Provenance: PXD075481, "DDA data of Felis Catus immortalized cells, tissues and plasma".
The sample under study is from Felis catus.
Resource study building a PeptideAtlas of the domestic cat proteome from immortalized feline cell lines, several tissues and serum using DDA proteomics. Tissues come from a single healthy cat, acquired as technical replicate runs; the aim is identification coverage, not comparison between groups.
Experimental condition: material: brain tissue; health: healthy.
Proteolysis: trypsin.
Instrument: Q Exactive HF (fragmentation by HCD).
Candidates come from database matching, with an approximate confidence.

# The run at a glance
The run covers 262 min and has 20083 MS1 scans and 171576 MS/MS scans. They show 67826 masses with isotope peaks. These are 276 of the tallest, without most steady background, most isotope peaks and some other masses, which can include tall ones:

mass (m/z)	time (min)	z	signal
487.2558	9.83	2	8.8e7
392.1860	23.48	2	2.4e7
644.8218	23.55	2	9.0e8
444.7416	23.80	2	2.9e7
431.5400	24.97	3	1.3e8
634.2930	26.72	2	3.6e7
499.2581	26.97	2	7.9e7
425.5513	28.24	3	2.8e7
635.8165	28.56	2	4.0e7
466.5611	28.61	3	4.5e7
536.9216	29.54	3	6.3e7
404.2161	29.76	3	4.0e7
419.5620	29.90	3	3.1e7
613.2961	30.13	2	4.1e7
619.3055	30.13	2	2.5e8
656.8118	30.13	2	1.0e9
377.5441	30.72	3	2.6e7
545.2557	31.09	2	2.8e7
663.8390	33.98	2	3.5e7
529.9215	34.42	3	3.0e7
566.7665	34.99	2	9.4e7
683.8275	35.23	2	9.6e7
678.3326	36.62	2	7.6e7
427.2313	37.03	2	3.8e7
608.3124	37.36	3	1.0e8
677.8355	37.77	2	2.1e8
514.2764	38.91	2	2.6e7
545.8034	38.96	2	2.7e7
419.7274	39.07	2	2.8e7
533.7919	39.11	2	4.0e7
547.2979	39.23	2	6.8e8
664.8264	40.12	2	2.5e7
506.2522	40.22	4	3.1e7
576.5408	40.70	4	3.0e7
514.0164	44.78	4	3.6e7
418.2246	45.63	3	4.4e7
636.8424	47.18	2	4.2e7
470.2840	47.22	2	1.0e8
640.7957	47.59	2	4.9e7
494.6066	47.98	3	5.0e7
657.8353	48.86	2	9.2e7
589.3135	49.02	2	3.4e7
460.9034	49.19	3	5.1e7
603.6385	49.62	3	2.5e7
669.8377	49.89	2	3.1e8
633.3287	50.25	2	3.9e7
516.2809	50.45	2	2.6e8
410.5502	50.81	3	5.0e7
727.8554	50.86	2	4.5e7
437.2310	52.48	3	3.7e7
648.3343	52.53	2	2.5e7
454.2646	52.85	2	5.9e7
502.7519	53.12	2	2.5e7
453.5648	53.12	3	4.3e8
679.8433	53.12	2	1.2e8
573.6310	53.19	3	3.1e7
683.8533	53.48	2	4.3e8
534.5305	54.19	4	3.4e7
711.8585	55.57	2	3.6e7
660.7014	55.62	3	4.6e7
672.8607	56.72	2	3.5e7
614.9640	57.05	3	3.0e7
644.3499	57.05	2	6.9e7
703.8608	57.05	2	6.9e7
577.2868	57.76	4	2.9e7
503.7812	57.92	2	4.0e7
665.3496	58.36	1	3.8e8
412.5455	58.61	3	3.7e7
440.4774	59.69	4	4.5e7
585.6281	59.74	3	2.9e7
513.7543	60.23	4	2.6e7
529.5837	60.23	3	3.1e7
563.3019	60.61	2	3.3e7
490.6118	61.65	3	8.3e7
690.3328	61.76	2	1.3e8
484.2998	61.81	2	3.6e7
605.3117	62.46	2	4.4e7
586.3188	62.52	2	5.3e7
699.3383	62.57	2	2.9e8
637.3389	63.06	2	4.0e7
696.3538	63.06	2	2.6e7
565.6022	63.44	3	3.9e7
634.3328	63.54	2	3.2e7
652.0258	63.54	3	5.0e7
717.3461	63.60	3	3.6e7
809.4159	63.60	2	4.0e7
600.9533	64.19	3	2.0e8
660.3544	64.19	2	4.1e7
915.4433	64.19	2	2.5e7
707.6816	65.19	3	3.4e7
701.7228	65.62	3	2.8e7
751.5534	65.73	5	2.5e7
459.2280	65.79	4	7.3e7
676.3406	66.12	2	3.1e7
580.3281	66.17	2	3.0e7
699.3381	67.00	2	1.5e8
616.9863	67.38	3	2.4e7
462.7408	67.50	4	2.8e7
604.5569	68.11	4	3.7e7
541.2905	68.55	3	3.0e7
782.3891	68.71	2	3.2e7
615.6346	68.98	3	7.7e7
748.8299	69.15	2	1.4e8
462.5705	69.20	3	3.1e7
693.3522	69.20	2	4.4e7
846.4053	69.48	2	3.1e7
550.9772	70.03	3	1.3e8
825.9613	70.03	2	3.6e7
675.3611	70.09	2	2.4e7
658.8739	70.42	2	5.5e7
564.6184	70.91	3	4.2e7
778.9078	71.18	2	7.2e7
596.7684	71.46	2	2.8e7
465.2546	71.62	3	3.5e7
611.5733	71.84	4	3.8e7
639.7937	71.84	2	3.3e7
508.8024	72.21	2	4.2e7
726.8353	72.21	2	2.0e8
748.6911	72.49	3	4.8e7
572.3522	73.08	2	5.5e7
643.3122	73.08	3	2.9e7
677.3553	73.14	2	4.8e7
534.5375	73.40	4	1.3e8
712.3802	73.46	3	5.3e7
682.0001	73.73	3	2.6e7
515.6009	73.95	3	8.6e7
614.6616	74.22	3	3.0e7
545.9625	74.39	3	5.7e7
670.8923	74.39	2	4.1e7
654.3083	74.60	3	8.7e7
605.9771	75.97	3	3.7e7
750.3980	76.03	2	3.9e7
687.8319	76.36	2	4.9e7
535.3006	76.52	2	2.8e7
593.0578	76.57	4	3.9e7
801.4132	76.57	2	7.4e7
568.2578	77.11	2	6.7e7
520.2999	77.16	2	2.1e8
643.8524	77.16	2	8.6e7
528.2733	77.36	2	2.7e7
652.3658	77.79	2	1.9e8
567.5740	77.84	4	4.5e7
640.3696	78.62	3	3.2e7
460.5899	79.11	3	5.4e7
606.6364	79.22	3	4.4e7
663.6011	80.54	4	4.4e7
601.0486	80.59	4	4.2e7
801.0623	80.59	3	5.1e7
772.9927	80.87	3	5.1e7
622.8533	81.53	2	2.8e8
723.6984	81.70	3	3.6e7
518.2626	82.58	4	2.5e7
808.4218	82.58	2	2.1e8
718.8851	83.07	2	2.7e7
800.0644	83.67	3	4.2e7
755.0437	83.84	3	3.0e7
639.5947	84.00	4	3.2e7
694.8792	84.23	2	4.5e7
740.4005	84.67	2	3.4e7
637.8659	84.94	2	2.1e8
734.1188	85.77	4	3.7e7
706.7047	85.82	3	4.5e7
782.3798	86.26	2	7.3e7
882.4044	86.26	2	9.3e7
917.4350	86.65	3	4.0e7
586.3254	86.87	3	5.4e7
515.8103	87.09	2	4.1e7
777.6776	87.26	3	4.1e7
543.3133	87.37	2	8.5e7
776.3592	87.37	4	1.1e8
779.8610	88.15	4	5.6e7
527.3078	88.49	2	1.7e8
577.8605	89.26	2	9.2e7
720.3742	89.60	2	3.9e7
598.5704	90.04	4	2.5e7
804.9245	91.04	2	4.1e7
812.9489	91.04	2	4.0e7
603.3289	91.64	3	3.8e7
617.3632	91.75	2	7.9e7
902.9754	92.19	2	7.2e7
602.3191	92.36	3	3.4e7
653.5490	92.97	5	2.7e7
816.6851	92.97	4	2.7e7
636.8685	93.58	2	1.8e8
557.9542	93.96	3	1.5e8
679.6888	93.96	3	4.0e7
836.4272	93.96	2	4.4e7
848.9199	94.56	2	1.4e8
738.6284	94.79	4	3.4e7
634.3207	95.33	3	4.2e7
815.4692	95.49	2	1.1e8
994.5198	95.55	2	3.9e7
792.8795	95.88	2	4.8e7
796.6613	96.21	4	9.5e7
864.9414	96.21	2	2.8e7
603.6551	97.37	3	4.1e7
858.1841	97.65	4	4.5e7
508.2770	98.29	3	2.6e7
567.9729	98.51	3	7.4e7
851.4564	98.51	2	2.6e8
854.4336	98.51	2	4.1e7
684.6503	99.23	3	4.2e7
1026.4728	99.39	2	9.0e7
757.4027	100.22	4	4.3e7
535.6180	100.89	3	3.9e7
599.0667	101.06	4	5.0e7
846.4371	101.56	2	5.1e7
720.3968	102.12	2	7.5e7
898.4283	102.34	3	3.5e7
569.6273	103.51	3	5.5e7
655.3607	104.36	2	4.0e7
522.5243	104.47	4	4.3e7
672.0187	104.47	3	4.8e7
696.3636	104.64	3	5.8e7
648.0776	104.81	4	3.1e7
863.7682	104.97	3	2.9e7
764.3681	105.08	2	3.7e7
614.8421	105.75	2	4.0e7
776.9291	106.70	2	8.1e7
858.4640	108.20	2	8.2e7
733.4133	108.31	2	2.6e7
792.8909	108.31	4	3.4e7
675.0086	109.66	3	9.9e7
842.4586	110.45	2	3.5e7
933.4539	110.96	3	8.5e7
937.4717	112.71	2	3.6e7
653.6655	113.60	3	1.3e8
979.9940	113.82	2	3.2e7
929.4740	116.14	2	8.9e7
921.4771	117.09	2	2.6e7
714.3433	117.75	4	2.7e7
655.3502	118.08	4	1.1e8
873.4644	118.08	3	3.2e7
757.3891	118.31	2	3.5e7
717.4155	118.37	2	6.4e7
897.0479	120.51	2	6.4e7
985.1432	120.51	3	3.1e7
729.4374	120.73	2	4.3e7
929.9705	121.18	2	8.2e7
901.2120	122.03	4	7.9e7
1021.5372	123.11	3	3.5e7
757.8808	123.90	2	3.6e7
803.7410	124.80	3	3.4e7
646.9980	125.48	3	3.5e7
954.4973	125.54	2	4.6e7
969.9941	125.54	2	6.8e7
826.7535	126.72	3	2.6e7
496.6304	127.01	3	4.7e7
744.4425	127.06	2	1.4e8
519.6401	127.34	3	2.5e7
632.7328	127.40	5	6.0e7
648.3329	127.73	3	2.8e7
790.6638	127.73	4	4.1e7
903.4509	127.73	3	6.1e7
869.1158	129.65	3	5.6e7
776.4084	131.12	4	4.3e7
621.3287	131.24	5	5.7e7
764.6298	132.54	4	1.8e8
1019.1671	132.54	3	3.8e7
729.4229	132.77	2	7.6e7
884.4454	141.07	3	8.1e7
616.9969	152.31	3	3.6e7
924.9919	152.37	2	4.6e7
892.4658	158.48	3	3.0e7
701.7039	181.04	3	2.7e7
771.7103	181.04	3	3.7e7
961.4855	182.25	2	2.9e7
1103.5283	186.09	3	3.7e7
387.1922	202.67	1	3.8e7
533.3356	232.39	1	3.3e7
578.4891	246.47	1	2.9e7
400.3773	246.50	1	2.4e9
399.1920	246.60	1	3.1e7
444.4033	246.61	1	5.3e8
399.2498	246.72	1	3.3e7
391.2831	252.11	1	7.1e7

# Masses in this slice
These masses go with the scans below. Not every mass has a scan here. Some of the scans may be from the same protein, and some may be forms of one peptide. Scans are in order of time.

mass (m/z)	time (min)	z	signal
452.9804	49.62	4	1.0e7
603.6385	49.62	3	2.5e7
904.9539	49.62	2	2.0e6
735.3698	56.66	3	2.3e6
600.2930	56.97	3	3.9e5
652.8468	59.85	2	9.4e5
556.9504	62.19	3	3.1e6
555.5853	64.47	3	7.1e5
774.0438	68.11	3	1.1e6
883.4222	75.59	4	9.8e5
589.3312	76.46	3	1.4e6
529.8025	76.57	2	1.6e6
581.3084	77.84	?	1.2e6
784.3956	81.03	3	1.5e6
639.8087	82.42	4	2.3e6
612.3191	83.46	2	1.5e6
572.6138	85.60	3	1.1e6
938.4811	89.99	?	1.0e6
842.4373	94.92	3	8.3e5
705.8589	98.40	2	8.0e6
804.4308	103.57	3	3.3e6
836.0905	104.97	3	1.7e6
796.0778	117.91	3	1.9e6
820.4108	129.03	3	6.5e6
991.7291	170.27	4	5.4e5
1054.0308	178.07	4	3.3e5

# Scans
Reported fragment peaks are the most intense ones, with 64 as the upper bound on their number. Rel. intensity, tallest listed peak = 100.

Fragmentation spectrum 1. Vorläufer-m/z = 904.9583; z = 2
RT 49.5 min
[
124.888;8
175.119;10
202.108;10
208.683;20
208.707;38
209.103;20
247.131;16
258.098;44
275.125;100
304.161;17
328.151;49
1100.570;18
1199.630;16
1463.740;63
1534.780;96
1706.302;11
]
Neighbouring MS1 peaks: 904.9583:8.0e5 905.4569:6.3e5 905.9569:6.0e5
Putative peptide: HHATYVNNLNVLEER, fairly confident
Protein: Superoxide dismutase (SOD2, A0ABI7Z3P6)
Peak labels:
m/z 175.119: y1
m/z 209.103: internal HA
m/z 247.131: a2
m/z 275.125: b2
m/z 304.161: y2
m/z 328.151: b3-H2O
m/z 1100.570: y9
m/z 1199.630: y10
m/z 1463.740: y12
m/z 1534.780: y13

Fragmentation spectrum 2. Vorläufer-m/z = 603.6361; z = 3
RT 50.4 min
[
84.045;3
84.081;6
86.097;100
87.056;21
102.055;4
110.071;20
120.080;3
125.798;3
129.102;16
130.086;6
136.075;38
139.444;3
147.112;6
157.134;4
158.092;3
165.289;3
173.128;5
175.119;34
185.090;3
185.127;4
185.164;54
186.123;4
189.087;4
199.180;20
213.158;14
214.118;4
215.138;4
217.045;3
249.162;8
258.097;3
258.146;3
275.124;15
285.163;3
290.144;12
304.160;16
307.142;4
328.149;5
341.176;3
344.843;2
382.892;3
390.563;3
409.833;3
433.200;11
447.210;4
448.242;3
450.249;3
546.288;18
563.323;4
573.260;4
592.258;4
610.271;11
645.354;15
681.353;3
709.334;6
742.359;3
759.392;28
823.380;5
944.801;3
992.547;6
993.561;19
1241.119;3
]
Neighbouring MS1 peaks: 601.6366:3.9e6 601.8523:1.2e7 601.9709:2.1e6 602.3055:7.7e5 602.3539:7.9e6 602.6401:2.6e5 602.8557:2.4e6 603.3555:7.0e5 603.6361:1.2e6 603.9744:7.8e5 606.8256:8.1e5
Same neutral mass as scan 1, at another charge. Shared peaks include scan 1's b2, y1 and y2.
Putative peptide: HHATYVNNLNVLEER, confident
Protein: Superoxide dismutase (SOD2, A0ABI7Z3P6)
Peak labels:
m/z 84.045: immonium E-H2O
m/z 86.097: immonium L/I
m/z 87.056: immonium N
m/z 102.055: immonium E
m/z 110.071: immonium H
m/z 136.075: immonium Y
m/z 158.092: y1-NH3
m/z 175.119: y1
m/z 185.164: internal VL-CO
m/z 186.123: internal VN-CO
m/z 213.158: internal VL
m/z 214.118: internal VN
m/z 275.124: b2
m/z 304.160: y2
m/z 328.149: b3-H2O
m/z 433.200: y3
m/z 447.210: b4
m/z 546.288: y4
m/z 592.258: b5-H2O
m/z 610.271: b5
m/z 645.354: y5
m/z 709.334: b6
m/z 742.359: y6-NH3
m/z 759.392: y6
m/z 823.380: b7

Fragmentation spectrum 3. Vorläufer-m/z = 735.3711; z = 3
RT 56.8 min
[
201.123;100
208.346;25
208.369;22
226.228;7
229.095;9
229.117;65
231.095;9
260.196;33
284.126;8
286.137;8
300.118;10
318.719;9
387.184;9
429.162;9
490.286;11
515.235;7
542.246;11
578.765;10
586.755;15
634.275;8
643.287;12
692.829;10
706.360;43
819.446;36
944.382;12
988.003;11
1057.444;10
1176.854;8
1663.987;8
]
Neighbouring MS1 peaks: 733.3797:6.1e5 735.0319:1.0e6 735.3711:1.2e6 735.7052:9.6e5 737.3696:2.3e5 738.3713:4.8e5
Putative peptide: VEYQEDRHDLVISETELK at M+1, fairly confident
Protein: Adenylyl cyclase-associated protein (CAP2, A0ABI7YY55)
Peak labels:
m/z 201.123: a2
m/z 229.117: b2
m/z 231.095: internal ET
m/z 260.196: y2
m/z 490.286: y4
m/z 586.755: b9^2
m/z 643.287: b10^2
m/z 692.829: b11^2
m/z 706.360: y6
m/z 819.446: y7
m/z 988.003: y16^2

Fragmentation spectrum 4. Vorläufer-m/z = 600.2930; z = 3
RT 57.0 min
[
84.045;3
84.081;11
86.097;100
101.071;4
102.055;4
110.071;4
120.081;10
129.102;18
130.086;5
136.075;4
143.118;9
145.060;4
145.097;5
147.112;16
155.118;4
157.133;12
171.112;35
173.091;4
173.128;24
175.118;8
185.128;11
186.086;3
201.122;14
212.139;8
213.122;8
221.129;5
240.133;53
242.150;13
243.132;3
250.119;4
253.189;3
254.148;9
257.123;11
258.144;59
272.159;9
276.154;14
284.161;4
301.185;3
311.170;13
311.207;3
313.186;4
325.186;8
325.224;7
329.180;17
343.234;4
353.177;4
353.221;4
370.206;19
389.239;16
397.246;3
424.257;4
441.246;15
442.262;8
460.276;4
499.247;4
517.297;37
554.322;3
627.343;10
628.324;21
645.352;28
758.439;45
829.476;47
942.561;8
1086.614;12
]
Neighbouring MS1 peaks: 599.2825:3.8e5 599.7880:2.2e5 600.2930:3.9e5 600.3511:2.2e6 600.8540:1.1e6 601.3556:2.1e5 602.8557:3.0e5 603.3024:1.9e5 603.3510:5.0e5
Putative peptide: QQIINEEGTELFSYK, tentative
Protein: Protein NDNF (NDNF, A0ABI7XH29), if the peptide is right
Peak labels:
m/z 84.045: immonium E-H2O
m/z 84.081: immonium K-NH3
m/z 86.097: immonium L/I
m/z 101.071: a1
m/z 102.055: immonium E
m/z 120.081: immonium F
m/z 129.102: y1-H2O
m/z 130.086: y1-NH3
m/z 136.075: immonium Y
m/z 147.112: y1
m/z 257.123: b2
m/z 329.180: y5^2
m/z 353.177: b3-NH3
m/z 370.206: b3

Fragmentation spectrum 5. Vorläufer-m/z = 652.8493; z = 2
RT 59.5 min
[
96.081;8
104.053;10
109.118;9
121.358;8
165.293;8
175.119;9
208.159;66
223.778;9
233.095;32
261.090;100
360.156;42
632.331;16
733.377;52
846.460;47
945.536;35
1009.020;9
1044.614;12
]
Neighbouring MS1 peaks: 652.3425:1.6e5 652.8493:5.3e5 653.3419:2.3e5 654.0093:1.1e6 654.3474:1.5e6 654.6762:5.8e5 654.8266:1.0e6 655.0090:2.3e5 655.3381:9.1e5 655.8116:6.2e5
Putative peptide: MEVVLTSEQLR, confident
Protein: Rabaptin, RAB GTPase binding effector protein 1 (RABEP1, A0ABI7YL31)
Peak labels:
m/z 104.053: immonium M
m/z 175.119: y1
m/z 233.095: a2
m/z 261.090: b2
m/z 360.156: b3
m/z 632.331: y5
m/z 733.377: y6
m/z 846.460: y7
m/z 945.536: y8
m/z 1044.614: y9

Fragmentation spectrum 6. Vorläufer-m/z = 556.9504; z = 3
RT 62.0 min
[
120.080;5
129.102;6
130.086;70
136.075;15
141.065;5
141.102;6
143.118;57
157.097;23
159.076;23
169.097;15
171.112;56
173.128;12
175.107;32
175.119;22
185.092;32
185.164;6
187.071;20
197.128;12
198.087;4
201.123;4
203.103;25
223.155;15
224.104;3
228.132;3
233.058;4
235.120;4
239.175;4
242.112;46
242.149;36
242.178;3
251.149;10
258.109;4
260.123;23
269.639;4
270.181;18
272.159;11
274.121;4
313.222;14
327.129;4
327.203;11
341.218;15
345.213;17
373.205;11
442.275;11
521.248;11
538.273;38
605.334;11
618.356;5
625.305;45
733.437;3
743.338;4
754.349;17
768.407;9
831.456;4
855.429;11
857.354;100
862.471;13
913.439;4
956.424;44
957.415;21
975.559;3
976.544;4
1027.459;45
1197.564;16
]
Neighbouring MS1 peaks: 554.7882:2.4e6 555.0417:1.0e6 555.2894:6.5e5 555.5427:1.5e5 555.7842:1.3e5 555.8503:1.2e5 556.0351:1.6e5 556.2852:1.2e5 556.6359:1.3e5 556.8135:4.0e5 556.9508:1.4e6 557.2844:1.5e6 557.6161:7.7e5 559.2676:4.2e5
Putative peptide: TTGLVGLAVCESPHER, confident
Protein: NADH dehydrogenase [ubiquinone] 1 alpha subcomplex subunit 5 (NDUFA5, A0ABI7W182)
Peak labels:
m/z 129.102: internal VG-CO
m/z 141.065: internal TG-H2O
m/z 143.118: internal GL-CO
m/z 157.097: internal VG
m/z 159.076: internal TG
m/z 171.112: internal GL
m/z 175.107: a2
m/z 175.119: y1
m/z 185.092: b2-H2O
m/z 203.103: b2
m/z 233.058: internal CE
m/z 235.120: internal PH
m/z 242.112: b3-H2O
m/z 242.149: internal GLA
m/z 260.123: b3
m/z 269.639: y4^2
m/z 270.181: internal GLV
m/z 272.159: internal TGL
m/z 274.121: internal AVC
m/z 327.203: internal GLVG
m/z 341.218: internal VGLA
m/z 345.213: a4
m/z 373.205: b4
m/z 521.248: y4-NH3
m/z 538.273: y4
m/z 625.305: y5
m/z 754.349: y6
m/z 857.354: y7
m/z 956.424: y8
m/z 1027.459: y9
m/z 1197.564: y11

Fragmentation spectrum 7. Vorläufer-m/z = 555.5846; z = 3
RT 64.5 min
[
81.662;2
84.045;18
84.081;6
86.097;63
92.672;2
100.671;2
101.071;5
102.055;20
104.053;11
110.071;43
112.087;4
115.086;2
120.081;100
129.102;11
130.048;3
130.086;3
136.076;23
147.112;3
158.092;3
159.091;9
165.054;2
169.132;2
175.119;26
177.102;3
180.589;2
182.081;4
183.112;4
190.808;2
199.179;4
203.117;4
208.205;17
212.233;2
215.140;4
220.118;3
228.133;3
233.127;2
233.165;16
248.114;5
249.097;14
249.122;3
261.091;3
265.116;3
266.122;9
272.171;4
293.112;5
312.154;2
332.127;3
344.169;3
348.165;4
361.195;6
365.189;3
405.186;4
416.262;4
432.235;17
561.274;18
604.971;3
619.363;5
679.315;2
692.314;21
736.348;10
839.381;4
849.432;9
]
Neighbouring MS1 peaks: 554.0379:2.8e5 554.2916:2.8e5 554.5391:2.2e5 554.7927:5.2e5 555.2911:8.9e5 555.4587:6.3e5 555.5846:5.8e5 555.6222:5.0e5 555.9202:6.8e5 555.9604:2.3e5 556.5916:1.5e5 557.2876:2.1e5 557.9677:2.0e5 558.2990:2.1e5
Putative peptide: QHVGSSTEFMEAWR, confident
Protein: Calretinin (CALB2, A0ABI7W8M9)
Peak labels:
m/z 84.045: immonium E-H2O
m/z 101.071: a1
m/z 102.055: immonium E
m/z 104.053: immonium M
m/z 110.071: immonium H
m/z 112.087: immonium R-NH3
m/z 120.081: immonium F
m/z 158.092: y1-NH3
m/z 159.091: immonium W
m/z 175.119: y1
m/z 248.114: b2-H2O
m/z 249.097: b2-NH3
m/z 266.122: b2
m/z 332.127: internal MEA
m/z 344.169: y2-NH3
m/z 348.165: b3-NH3
m/z 361.195: y2
m/z 365.189: b3
m/z 405.186: b4-NH3
m/z 432.235: y3
m/z 561.274: y4
m/z 679.315: b7-H2O
m/z 692.314: y5
m/z 839.381: y6

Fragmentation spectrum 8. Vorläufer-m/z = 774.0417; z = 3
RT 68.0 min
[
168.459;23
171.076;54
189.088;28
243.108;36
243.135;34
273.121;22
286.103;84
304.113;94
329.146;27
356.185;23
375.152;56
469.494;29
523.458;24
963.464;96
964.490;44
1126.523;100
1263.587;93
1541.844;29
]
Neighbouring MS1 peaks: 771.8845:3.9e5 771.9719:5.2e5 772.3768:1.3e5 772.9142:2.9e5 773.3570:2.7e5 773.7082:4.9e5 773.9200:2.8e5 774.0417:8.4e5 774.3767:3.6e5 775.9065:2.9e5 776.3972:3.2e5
Putative peptide: STDAINQINVHYGGVTNLC(cam)SR at M+1, leaning; or STDAIN(deam)QINVHYGGVTNLC(cam)SR, doubtful; or STDAINQIN(deam)VHYGGVTNLC(cam)SR, doubtful
The extra dalton could be deamidation or an isotope peak.
Protein: Calcium-transporting ATPase (ATP2B4, A0ABI7YRU4)
Peak labels, taking the likeliest candidate:
m/z 171.076: b2-H2O
m/z 189.088: b2
m/z 243.108: internal NQ
m/z 286.103: b3-H2O
m/z 304.113: b3
m/z 375.152: b4
m/z 963.464: y9
m/z 1126.523: y10
m/z 1263.587: y11

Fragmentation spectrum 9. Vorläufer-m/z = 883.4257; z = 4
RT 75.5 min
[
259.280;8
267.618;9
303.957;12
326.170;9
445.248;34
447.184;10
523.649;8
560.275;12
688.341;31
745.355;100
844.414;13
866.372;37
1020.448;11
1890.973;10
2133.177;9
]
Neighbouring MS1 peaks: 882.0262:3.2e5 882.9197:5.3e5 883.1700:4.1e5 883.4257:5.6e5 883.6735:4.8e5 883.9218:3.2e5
Putative peptide: KC(cam)FSIDDPGYEPEVVAVHPSGETVAVGGADGNVR at M+2, tentative
Protein: WD repeat domain 1 (WDR1, A0ABI7ZXA9), if the peptide is right
Peak labels:
m/z 326.170: internal PEV
m/z 445.248: y4
m/z 447.184: internal PGYE
m/z 560.275: y5
m/z 688.341: y7
m/z 745.355: y8
m/z 844.414: y9
m/z 866.372: b7
m/z 1020.448: b9

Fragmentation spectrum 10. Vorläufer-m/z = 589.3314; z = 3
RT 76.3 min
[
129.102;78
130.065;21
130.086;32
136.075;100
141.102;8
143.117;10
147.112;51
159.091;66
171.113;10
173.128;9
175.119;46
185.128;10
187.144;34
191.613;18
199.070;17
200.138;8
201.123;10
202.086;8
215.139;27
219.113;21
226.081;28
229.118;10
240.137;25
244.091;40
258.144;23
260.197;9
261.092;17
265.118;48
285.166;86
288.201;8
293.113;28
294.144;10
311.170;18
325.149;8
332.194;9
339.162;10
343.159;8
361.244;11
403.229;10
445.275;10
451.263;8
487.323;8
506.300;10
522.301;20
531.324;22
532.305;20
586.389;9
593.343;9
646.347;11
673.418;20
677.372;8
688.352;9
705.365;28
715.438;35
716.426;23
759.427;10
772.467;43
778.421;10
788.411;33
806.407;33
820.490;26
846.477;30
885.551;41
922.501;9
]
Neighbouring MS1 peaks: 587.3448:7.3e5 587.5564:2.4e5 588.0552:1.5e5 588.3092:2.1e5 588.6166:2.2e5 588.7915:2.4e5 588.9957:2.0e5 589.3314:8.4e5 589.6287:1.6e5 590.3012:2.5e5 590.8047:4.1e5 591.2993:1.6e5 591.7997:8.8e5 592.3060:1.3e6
Putative peptide: RQPPPETIMEVNLLK at M+1, confident
Protein: Discs large MAGUK scaffold protein 3 (DLG3, A0ABI7WUB1)
Peak labels:
m/z 129.102: y1-H2O
m/z 130.086: y1-NH3
m/z 147.112: y1
m/z 187.144: y3^2
m/z 191.613: b3^2
m/z 240.137: b4^2
m/z 260.197: y2
m/z 285.166: b2
m/z 325.149: internal EVN-H2O
m/z 343.159: internal EVN
m/z 487.323: y4
m/z 522.301: y9-NH3^2
m/z 586.389: y5
m/z 677.372: a6
m/z 688.352: b6-NH3
m/z 705.365: b6
m/z 715.438: y6
m/z 778.421: a7
m/z 788.411: b7-H2O
m/z 806.407: b7
m/z 846.477: y7

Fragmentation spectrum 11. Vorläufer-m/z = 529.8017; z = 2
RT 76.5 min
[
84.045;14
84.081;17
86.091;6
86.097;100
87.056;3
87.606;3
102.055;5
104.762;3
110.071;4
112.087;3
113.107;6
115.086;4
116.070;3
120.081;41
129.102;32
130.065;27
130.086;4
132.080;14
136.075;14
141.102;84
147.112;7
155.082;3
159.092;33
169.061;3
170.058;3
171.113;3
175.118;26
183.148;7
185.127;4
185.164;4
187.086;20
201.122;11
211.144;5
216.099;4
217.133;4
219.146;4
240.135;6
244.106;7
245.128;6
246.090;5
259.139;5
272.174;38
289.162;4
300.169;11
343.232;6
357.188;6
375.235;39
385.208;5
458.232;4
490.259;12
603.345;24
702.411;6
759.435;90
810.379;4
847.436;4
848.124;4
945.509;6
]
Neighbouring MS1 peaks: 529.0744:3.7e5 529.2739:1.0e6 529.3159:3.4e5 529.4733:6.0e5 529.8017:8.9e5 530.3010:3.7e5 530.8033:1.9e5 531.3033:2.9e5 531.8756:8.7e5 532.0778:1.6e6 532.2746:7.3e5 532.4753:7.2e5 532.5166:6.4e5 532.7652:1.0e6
Putative peptide: LWGVIDVTR, confident
Protein: Cysteine and histidine-rich domain-containing protein 1 (CHORDC1, A0ABI7XJE8)
Peak labels:
m/z 86.097: immonium L/I
m/z 112.087: immonium R-NH3
m/z 159.092: immonium W
m/z 175.118: y1
m/z 201.122: internal VT
m/z 244.106: internal WG
m/z 259.139: y2-NH3
m/z 272.174: a2
m/z 300.169: b2
m/z 357.188: b3
m/z 375.235: y3
m/z 385.208: internal GVID
m/z 490.259: y4
m/z 603.345: y5
m/z 702.411: y6
m/z 759.435: y7
m/z 945.509: y8

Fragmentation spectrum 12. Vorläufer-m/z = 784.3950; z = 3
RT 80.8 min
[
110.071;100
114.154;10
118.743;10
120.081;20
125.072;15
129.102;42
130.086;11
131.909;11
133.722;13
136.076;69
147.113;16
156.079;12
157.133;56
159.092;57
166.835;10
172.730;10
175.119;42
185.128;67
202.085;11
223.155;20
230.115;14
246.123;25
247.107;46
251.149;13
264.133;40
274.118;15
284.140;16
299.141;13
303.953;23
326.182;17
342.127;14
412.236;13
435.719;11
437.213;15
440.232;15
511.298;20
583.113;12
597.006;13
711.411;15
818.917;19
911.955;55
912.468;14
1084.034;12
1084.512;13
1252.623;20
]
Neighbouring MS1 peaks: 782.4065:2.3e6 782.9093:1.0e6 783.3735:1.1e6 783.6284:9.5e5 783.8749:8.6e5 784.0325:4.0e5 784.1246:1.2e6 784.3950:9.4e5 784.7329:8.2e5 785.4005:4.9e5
Putative peptide: LAASWWVERPEEGELSPAPAR, fairly confident
Protein: Ig-like domain-containing protein (IGSF8, A0ABI7WWK5)
Peak labels:
m/z 157.133: a2
m/z 159.092: immonium W
m/z 175.119: y1
m/z 185.128: b2
m/z 230.115: internal AAS
m/z 326.182: y3-NH3
m/z 440.232: y9-H2O^2
m/z 511.298: y5
m/z 711.411: y7
m/z 818.917: y15^2
m/z 911.955: y16^2
m/z 1084.034: y19^2
m/z 1252.623: y12

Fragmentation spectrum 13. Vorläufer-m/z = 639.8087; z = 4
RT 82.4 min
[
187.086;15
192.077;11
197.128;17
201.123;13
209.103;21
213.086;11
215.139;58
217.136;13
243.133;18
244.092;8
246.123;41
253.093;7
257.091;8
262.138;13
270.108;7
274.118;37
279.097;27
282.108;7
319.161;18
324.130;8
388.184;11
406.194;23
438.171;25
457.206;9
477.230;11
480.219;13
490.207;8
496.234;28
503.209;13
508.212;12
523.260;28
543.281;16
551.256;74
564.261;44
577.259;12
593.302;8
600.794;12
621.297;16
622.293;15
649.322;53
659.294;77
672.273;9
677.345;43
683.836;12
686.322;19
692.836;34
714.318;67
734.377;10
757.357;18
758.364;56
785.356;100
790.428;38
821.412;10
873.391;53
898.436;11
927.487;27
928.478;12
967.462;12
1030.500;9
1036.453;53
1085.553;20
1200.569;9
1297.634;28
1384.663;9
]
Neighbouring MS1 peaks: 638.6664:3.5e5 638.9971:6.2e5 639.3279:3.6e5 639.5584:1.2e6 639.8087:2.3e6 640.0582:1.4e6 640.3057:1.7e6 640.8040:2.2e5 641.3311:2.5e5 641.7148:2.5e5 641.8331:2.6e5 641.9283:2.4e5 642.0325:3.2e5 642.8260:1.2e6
Putative peptide: AHDGGIYAISWSPDGTHLLSASGDK at M+1, confident
Protein: WD repeat domain 1 (WDR1, A0ABI7ZXA9)
Peak labels:
m/z 201.123: internal IS
m/z 209.103: b2
m/z 213.086: internal PD
m/z 253.093: internal HD
m/z 262.138: y2
m/z 270.108: internal PDG
m/z 274.118: y6-NH3^2
m/z 319.161: y3
m/z 324.130: b3
m/z 388.184: y4-H2O
m/z 406.194: y4
m/z 438.171: b5
m/z 477.230: y5
m/z 508.212: internal PDGTH
m/z 523.260: a6
m/z 543.281: y11^2
m/z 551.256: b6
m/z 564.261: y6
m/z 600.794: y12^2
m/z 621.297: internal PDGTHL
m/z 649.322: y13^2
m/z 677.345: y7
m/z 683.836: y14-H2O^2
m/z 686.322: a7
m/z 692.836: y14^2
m/z 714.318: b7
m/z 757.357: a8
m/z 758.364: a8 13C
m/z 785.356: b8
m/z 790.428: y8
m/z 898.436: b9
m/z 927.487: y9
m/z 967.462: b10-H2O
m/z 1085.553: y11
m/z 1297.634: y13
m/z 1384.663: y14

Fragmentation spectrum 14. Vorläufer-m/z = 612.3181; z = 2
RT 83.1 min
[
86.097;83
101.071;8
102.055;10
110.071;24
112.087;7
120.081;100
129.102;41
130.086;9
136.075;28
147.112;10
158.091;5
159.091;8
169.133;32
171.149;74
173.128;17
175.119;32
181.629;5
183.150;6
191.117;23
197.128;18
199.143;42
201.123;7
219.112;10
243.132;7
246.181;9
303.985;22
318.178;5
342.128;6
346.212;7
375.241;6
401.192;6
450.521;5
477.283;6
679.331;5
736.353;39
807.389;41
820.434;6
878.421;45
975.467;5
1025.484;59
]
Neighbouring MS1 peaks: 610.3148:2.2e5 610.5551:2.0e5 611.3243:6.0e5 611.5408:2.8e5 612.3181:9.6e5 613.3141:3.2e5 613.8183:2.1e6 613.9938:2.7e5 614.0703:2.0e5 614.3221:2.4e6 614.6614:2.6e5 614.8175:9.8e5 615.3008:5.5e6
Putative peptide: VVFAAGNFWGR, confident
Protein: Ornithine aminotransferase (OAT, A0ABI7WPF8)
Peak labels:
m/z 112.087: immonium R-NH3
m/z 120.081: immonium F
m/z 158.091: y1-NH3
m/z 159.091: immonium W
m/z 171.149: a2
m/z 175.119: y1
m/z 191.117: internal FA-CO
m/z 199.143: b2
m/z 219.112: internal FA
m/z 346.212: b3
m/z 401.192: y3-NH3
m/z 679.331: y5
m/z 736.353: y6
m/z 807.389: y7
m/z 878.421: y8
m/z 975.467: b9-NH3
m/z 1025.484: y9

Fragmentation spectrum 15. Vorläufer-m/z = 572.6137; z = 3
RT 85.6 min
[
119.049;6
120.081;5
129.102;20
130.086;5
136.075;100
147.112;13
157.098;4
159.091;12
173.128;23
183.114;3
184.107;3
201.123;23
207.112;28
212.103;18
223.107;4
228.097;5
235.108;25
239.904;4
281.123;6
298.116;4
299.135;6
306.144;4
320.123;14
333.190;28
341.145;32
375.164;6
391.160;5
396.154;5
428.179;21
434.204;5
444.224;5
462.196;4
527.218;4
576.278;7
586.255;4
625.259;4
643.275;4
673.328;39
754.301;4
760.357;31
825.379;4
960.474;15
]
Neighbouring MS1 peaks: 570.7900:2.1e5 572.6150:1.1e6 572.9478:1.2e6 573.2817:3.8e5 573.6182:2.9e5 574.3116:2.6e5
Putative peptide: YAASSYLSLSPNEWK, confident
Protein: Ig-like domain-containing protein (A0ABI7XR57)
Peak labels:
m/z 129.102: y1-H2O
m/z 130.086: y1-NH3
m/z 136.075: immonium Y
m/z 147.112: y1
m/z 159.091: immonium W
m/z 173.128: internal LS-CO
m/z 183.114: internal LS-H2O
m/z 184.107: internal PN-CO
m/z 201.123: internal LS
m/z 207.112: a2
m/z 212.103: internal PN
m/z 223.107: y3-NH3^2
m/z 235.108: b2
m/z 281.123: internal SPN-H2O
m/z 299.135: internal SPN
m/z 306.144: b3
m/z 333.190: y2
m/z 341.145: internal PNE
m/z 375.164: b4-H2O
m/z 428.179: internal SPNE
m/z 444.224: y3-H2O
m/z 462.196: b5-H2O
m/z 576.278: y4
m/z 625.259: b6-H2O
m/z 643.275: b6
m/z 673.328: y5
m/z 760.357: y6
m/z 825.379: b8-H2O
m/z 960.474: y8

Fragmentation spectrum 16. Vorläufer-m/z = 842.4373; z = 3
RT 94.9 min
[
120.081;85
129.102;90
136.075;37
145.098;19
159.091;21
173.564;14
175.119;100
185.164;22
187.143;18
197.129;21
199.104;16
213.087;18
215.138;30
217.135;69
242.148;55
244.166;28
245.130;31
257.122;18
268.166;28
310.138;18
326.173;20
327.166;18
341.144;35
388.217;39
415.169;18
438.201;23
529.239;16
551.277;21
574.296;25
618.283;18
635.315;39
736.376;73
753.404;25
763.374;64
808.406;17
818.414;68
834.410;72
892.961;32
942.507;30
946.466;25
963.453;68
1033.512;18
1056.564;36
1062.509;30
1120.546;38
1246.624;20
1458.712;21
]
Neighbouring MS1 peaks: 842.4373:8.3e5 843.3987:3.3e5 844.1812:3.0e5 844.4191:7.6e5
Putative peptide: ATLQEVVGLRPDLAVEAGAPYAER, fairly confident
Protein: Ig-like domain-containing protein (IGSF8, A0ABI7WWK5)
Peak labels:
m/z 136.075: immonium Y
m/z 145.098: a2
m/z 175.119: y1
m/z 268.166: b3-H2O
m/z 326.173: internal PDL
m/z 618.283: y5-NH3
m/z 635.315: y5
m/z 763.374: y7
m/z 834.410: y8
m/z 892.961: y17^2
m/z 942.507: y18^2
m/z 963.453: y9
m/z 1056.564: y20^2
m/z 1062.509: y10
m/z 1246.624: y12
m/z 1458.712: y14

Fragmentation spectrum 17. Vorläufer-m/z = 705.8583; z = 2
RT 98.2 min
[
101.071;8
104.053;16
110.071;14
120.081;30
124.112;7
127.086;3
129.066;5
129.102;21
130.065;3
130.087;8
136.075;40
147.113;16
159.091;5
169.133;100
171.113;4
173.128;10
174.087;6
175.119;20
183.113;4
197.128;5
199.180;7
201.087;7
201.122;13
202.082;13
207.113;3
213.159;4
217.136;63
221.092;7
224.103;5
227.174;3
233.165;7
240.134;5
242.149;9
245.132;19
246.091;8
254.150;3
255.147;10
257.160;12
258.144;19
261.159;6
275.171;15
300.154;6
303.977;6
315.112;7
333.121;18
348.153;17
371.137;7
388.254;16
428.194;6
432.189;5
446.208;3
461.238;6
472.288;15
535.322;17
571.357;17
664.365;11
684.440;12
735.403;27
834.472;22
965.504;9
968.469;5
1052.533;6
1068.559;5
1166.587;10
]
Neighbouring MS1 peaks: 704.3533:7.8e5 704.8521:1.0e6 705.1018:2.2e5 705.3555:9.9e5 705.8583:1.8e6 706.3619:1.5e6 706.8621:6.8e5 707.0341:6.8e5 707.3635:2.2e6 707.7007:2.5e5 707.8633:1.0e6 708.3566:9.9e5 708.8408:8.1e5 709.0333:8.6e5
Putative peptide: LMNSMVAEFLQK, confident
Protein: Adenylyl cyclase-associated protein (CAP2, A0ABI7YY55)
Peak labels:
m/z 101.071: immonium Q
m/z 104.053: immonium M
m/z 120.081: immonium F
m/z 129.102: y1-H2O
m/z 130.087: y1-NH3
m/z 147.113: y1
m/z 217.136: a2
m/z 245.132: b2
m/z 257.160: y2-H2O
m/z 258.144: y2-NH3
m/z 275.171: y2
m/z 300.154: internal VAE
m/z 315.112: internal MNS-H2O
m/z 333.121: internal MNS
m/z 348.153: internal AEF
m/z 388.254: y3
m/z 428.194: b4-H2O
m/z 432.189: internal NSMV
m/z 446.208: b4
m/z 461.238: internal AEFL
m/z 535.322: y4
m/z 664.365: y5
m/z 735.403: y6
m/z 834.472: y7
m/z 965.504: y8
m/z 1052.533: y9
m/z 1166.587: y10

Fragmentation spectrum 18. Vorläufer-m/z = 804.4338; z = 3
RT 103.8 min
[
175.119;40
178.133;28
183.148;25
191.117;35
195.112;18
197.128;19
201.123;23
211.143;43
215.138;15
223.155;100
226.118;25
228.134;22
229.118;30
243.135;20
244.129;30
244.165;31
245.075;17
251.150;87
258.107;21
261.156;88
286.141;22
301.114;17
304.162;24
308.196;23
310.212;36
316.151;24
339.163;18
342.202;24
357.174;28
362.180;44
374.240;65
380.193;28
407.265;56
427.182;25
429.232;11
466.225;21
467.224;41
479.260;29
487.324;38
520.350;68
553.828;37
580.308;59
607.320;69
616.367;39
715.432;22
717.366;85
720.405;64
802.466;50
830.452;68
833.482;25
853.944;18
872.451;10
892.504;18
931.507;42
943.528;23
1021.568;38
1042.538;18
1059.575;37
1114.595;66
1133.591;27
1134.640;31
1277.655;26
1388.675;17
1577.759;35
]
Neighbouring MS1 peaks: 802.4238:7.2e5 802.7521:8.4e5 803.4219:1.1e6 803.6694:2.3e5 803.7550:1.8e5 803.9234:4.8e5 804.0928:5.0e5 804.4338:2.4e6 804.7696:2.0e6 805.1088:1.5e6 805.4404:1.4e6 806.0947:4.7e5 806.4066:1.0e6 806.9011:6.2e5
Putative peptide: FAPPLVIKEDEIQESVEIINK, fairly confident
Protein: Ornithine aminotransferase (OAT, A0ABI7WPF8)
Peak labels:
m/z 191.117: a2
m/z 244.129: y2-NH3
m/z 244.165: y4^2
m/z 261.156: y2
m/z 308.196: internal PPL
m/z 310.212: internal PLV
m/z 316.151: internal ESV
m/z 342.202: internal VEI
m/z 374.240: y3
m/z 407.265: internal PPLV
m/z 429.232: internal SVEI
m/z 487.324: y4
m/z 520.350: internal PPLVI
m/z 616.367: y5
m/z 715.432: y6
m/z 802.466: y7
m/z 931.507: y8
m/z 1042.538: y9-NH3
m/z 1059.575: y9

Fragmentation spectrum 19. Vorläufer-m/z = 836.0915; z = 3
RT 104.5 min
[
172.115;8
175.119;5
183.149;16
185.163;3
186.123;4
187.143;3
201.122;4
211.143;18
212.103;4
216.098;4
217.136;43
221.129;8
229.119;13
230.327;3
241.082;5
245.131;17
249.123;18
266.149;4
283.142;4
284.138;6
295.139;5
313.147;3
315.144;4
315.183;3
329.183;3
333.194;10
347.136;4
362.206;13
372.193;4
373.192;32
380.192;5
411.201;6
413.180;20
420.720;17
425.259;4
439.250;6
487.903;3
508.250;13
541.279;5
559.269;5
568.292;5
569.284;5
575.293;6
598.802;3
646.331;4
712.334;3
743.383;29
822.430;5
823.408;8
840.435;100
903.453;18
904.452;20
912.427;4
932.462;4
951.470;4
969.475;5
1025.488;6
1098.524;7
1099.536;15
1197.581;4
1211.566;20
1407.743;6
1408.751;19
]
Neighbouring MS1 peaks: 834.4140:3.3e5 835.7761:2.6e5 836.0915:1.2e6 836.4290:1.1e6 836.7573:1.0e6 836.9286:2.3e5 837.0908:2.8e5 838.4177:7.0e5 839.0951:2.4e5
Putative peptide: MIQWKPWEPLVEEPPANQWK, confident
Protein: NADH dehydrogenase [ubiquinone] 1 alpha subcomplex subunit 5 (NDUFA5, A0ABI7W182)
Peak labels:
m/z 183.149: internal PL-CO
m/z 201.122: internal VE-CO
m/z 211.143: internal PL
m/z 217.136: a2
m/z 229.119: internal VE
m/z 245.131: b2
m/z 266.149: internal PPA
m/z 283.142: internal PAN
m/z 284.138: internal PW
m/z 315.144: internal QW
m/z 315.183: y2-H2O
m/z 333.194: y2
m/z 372.193: y6^2
m/z 373.192: b3
m/z 380.192: internal PPAN
m/z 411.201: internal PANQ
m/z 413.180: internal PWE
m/z 420.720: y7^2
m/z 508.250: internal PPANQ
m/z 541.279: b8-H2O^2
m/z 559.269: b4
m/z 575.293: y4
m/z 598.802: b9^2
m/z 646.331: y5
m/z 743.383: y6
m/z 823.408: y7-NH3
m/z 840.435: y7
m/z 951.470: y8-H2O
m/z 969.475: y8
m/z 1098.524: y9
m/z 1099.536: b8
m/z 1197.581: y10
m/z 1407.743: y12
m/z 1408.751: b11

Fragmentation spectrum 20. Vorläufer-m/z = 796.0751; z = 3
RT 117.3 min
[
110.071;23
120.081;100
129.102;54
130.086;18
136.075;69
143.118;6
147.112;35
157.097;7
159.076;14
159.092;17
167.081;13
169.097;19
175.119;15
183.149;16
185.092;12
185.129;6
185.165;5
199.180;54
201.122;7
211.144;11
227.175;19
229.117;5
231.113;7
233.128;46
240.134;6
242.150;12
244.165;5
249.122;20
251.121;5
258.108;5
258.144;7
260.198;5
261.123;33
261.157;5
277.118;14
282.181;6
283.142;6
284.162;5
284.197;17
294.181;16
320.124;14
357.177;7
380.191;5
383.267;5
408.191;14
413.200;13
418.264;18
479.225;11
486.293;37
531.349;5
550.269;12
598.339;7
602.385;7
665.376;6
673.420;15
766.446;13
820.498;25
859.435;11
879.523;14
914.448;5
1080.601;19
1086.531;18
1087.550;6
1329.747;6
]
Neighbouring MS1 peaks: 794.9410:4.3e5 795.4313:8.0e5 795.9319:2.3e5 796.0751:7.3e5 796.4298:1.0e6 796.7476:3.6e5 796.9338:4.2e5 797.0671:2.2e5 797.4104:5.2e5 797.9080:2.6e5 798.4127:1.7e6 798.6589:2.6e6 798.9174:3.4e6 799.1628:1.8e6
Putative peptide: IGIVGGC(cam)QEYTGAPYFAAISALK, confident
Protein: ATP-dependent (S)-NAD(P)H-hydrate dehydratase (CARKD, A0ABI7WHA6)
Peak labels:
m/z 120.081: immonium F
m/z 129.102: y1-H2O
m/z 130.086: y1-NH3
m/z 136.075: immonium Y
m/z 143.118: a2
m/z 147.112: y1
m/z 201.122: y4-NH3^2
m/z 260.198: y2
m/z 284.197: b3
m/z 383.267: b4
m/z 408.191: internal PYF
m/z 418.264: y4
m/z 479.225: internal APYF
m/z 531.349: y5
m/z 602.385: y6
m/z 673.420: y7
m/z 820.498: y8
m/z 914.448: b9
m/z 1080.601: y10

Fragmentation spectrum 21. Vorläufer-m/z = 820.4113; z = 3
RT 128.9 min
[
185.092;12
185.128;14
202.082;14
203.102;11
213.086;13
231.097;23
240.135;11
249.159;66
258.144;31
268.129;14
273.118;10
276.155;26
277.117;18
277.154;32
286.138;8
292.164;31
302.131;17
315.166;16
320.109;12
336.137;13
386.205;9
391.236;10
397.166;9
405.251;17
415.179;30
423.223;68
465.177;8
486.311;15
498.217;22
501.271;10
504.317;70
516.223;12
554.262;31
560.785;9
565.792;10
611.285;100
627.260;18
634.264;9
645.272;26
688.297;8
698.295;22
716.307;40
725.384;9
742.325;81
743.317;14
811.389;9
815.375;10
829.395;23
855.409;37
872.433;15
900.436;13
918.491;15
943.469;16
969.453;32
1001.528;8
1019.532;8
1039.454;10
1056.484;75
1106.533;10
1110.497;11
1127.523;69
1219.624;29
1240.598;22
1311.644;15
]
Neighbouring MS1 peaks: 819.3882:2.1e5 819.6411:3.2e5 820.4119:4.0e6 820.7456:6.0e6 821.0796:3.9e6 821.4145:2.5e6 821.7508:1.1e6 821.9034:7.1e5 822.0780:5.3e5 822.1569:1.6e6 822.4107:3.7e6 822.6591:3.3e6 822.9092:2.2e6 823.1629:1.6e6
Putative peptide: AEPM(ox)QWASLELPATKKQEEQ(deam)K, doubtful
Protein: Cysteine and histidine-rich domain-containing protein 1 (CHORDC1, A0ABI7XJE8), if the peptide is right
Peak labels:
m/z 203.102: y3^2
m/z 258.144: y2-H2O
m/z 276.155: y2
m/z 501.271: y8-H2O^2
m/z 516.223: y4-H2O
m/z 645.272: y5-NH3
m/z 918.491: y7
m/z 1001.528: y8-H2O
m/z 1019.532: y8

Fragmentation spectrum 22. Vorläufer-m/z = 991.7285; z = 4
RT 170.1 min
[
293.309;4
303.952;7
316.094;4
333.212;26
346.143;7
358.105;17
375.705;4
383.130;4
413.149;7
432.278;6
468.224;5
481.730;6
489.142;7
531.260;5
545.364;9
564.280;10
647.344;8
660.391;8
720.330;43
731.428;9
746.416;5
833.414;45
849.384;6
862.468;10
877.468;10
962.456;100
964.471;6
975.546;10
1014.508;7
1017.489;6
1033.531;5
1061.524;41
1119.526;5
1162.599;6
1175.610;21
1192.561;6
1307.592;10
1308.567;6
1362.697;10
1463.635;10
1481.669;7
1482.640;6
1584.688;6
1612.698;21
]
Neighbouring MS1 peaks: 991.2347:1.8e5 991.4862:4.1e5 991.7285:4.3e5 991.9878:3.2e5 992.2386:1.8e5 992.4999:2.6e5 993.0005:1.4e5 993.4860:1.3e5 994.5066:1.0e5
Putative peptide: DGRDYIIEVMDSSMPLIGEHVEEDKQLMADLVVSK at M+2, leaning; or DGRDYIIEVMDSSMPLIGEHVEEDKQ(deam)LMADLVVSK at M+1, doubtful
The extra dalton could be deamidation or an isotope peak.
Protein: Synapsin III (SYN3, A0ABI7ZEI3)
Peak labels, taking the likeliest candidate:
m/z 333.212: y3
m/z 346.143: internal VMD
m/z 432.278: y4
m/z 481.730: b8^2
m/z 531.260: b9^2
m/z 545.364: y5
m/z 660.391: y6
m/z 720.330: b6
m/z 731.428: y7
m/z 833.414: b7
m/z 862.468: y8
m/z 962.456: b8
m/z 975.546: y9
m/z 1033.531: a9
m/z 1061.524: b9
m/z 1175.610: y21^2
m/z 1192.561: b10
m/z 1307.592: b11
m/z 1463.635: b13-H2O
m/z 1612.698: b14

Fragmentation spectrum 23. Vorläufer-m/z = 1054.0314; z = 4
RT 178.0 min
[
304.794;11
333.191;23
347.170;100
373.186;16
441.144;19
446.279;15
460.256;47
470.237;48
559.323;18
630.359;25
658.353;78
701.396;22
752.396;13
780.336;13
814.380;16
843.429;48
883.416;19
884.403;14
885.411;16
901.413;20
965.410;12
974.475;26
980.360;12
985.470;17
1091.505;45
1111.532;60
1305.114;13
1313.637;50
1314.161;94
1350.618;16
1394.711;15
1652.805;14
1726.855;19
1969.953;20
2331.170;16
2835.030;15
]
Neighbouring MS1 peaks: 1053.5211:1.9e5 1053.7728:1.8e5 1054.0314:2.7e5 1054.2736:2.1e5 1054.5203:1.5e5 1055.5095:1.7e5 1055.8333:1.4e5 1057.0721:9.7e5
Putative peptide: AFQLVAASGPTWDQLPPFQWSASPFSGLLHMGQPDLWK at M+2, fairly confident
Protein: Phospholipase B-like (PLBD2, A0ABI7XRM0)
Peak labels:
m/z 333.191: y2
m/z 347.170: b3
m/z 373.186: internal PFQ
m/z 446.279: y3
m/z 460.256: b4
m/z 470.237: internal PPFQ
m/z 559.323: b5
m/z 630.359: b6
m/z 658.353: y5
m/z 701.396: b7
m/z 843.429: y7
m/z 974.475: y8
m/z 1111.532: y9
m/z 1313.637: y23^2
m/z 1394.711: y12

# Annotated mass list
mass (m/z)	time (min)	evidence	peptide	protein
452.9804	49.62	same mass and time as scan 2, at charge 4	HHATYVNNLNVLEER	SOD2
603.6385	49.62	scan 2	HHATYVNNLNVLEER	SOD2
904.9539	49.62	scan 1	HHATYVNNLNVLEER	SOD2
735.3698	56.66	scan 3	VEYQEDRHDLVISETELK at M+1	CAP2
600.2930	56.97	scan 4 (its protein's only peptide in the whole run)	QQIINEEGTELFSYK (only a guess)	NDNF, if the peptide is right (rests on one peptide)
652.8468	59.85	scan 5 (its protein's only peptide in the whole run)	MEVVLTSEQLR	RABEP1 (rests on one peptide)
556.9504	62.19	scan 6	TTGLVGLAVCESPHER	NDUFA5
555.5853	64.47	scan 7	QHVGSSTEFMEAWR	CALB2
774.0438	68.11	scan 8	STDAINQINVHYGGVTNLC(cam)SR at M+1 (uncertain)	ATP2B4
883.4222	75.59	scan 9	KC(cam)FSIDDPGYEPEVVAVHPSGETVAVGGADGNVR at M+2 (uncertain)	WDR1, if the peptide is right
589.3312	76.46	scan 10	RQPPPETIMEVNLLK at M+1	DLG3
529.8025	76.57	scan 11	LWGVIDVTR	CHORDC1
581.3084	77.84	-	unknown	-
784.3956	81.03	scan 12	LAASWWVERPEEGELSPAPAR	IGSF8
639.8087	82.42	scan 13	AHDGGIYAISWSPDGTHLLSASGDK at M+1	WDR1
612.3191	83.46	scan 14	VVFAAGNFWGR	OAT
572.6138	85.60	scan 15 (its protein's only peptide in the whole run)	YAASSYLSLSPNEWK	Ig-like domain-containing protein (A0ABI7XR57) (rests on one peptide)
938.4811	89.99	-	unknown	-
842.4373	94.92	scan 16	ATLQEVVGLRPDLAVEAGAPYAER	IGSF8
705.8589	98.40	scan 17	LMNSMVAEFLQK	CAP2
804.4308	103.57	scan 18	FAPPLVIKEDEIQESVEIINK	OAT
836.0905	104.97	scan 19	MIQWKPWEPLVEEPPANQWK	NDUFA5
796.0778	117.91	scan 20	IGIVGGC(cam)QEYTGAPYFAAISALK	CARKD
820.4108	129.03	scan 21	AEPM(ox)QWASLELPATKKQEEQ(deam)K (only a guess)	CHORDC1, if the peptide is right
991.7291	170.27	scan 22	DGRDYIIEVMDSSMPLIGEHVEEDKQLMADLVVSK at M+2 (uncertain)	SYN3
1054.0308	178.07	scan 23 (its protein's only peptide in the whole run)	AFQLVAASGPTWDQLPPFQWSASPFSGLLHMGQPDLWK at M+2	PLBD2 (rests on one peptide)

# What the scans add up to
- Scans 3 and 17: 2 peptides of Adenylyl cyclase-associated protein (CAP2, A0ABI7YY55). These scans cover residues 168-179 and 450-467 of its 593 residues.
- Scans 6 and 19: 2 peptides of NADH dehydrogenase [ubiquinone] 1 alpha subcomplex subunit 5 (NDUFA5, A0ABI7W182). These scans cover residues 8-23 and 94-113 of its 117 residues.
- Scans 12 and 16: 2 peptides of Ig-like domain-containing protein (IGSF8, A0ABI7WWK5). These scans cover residues 231-254 and 492-512 of its 665 residues.
- Scans 14 and 18: 2 peptides of Ornithine aminotransferase (OAT, A0ABI7WPF8). These scans cover residues 170-180 and 414-434 of its 439 residues.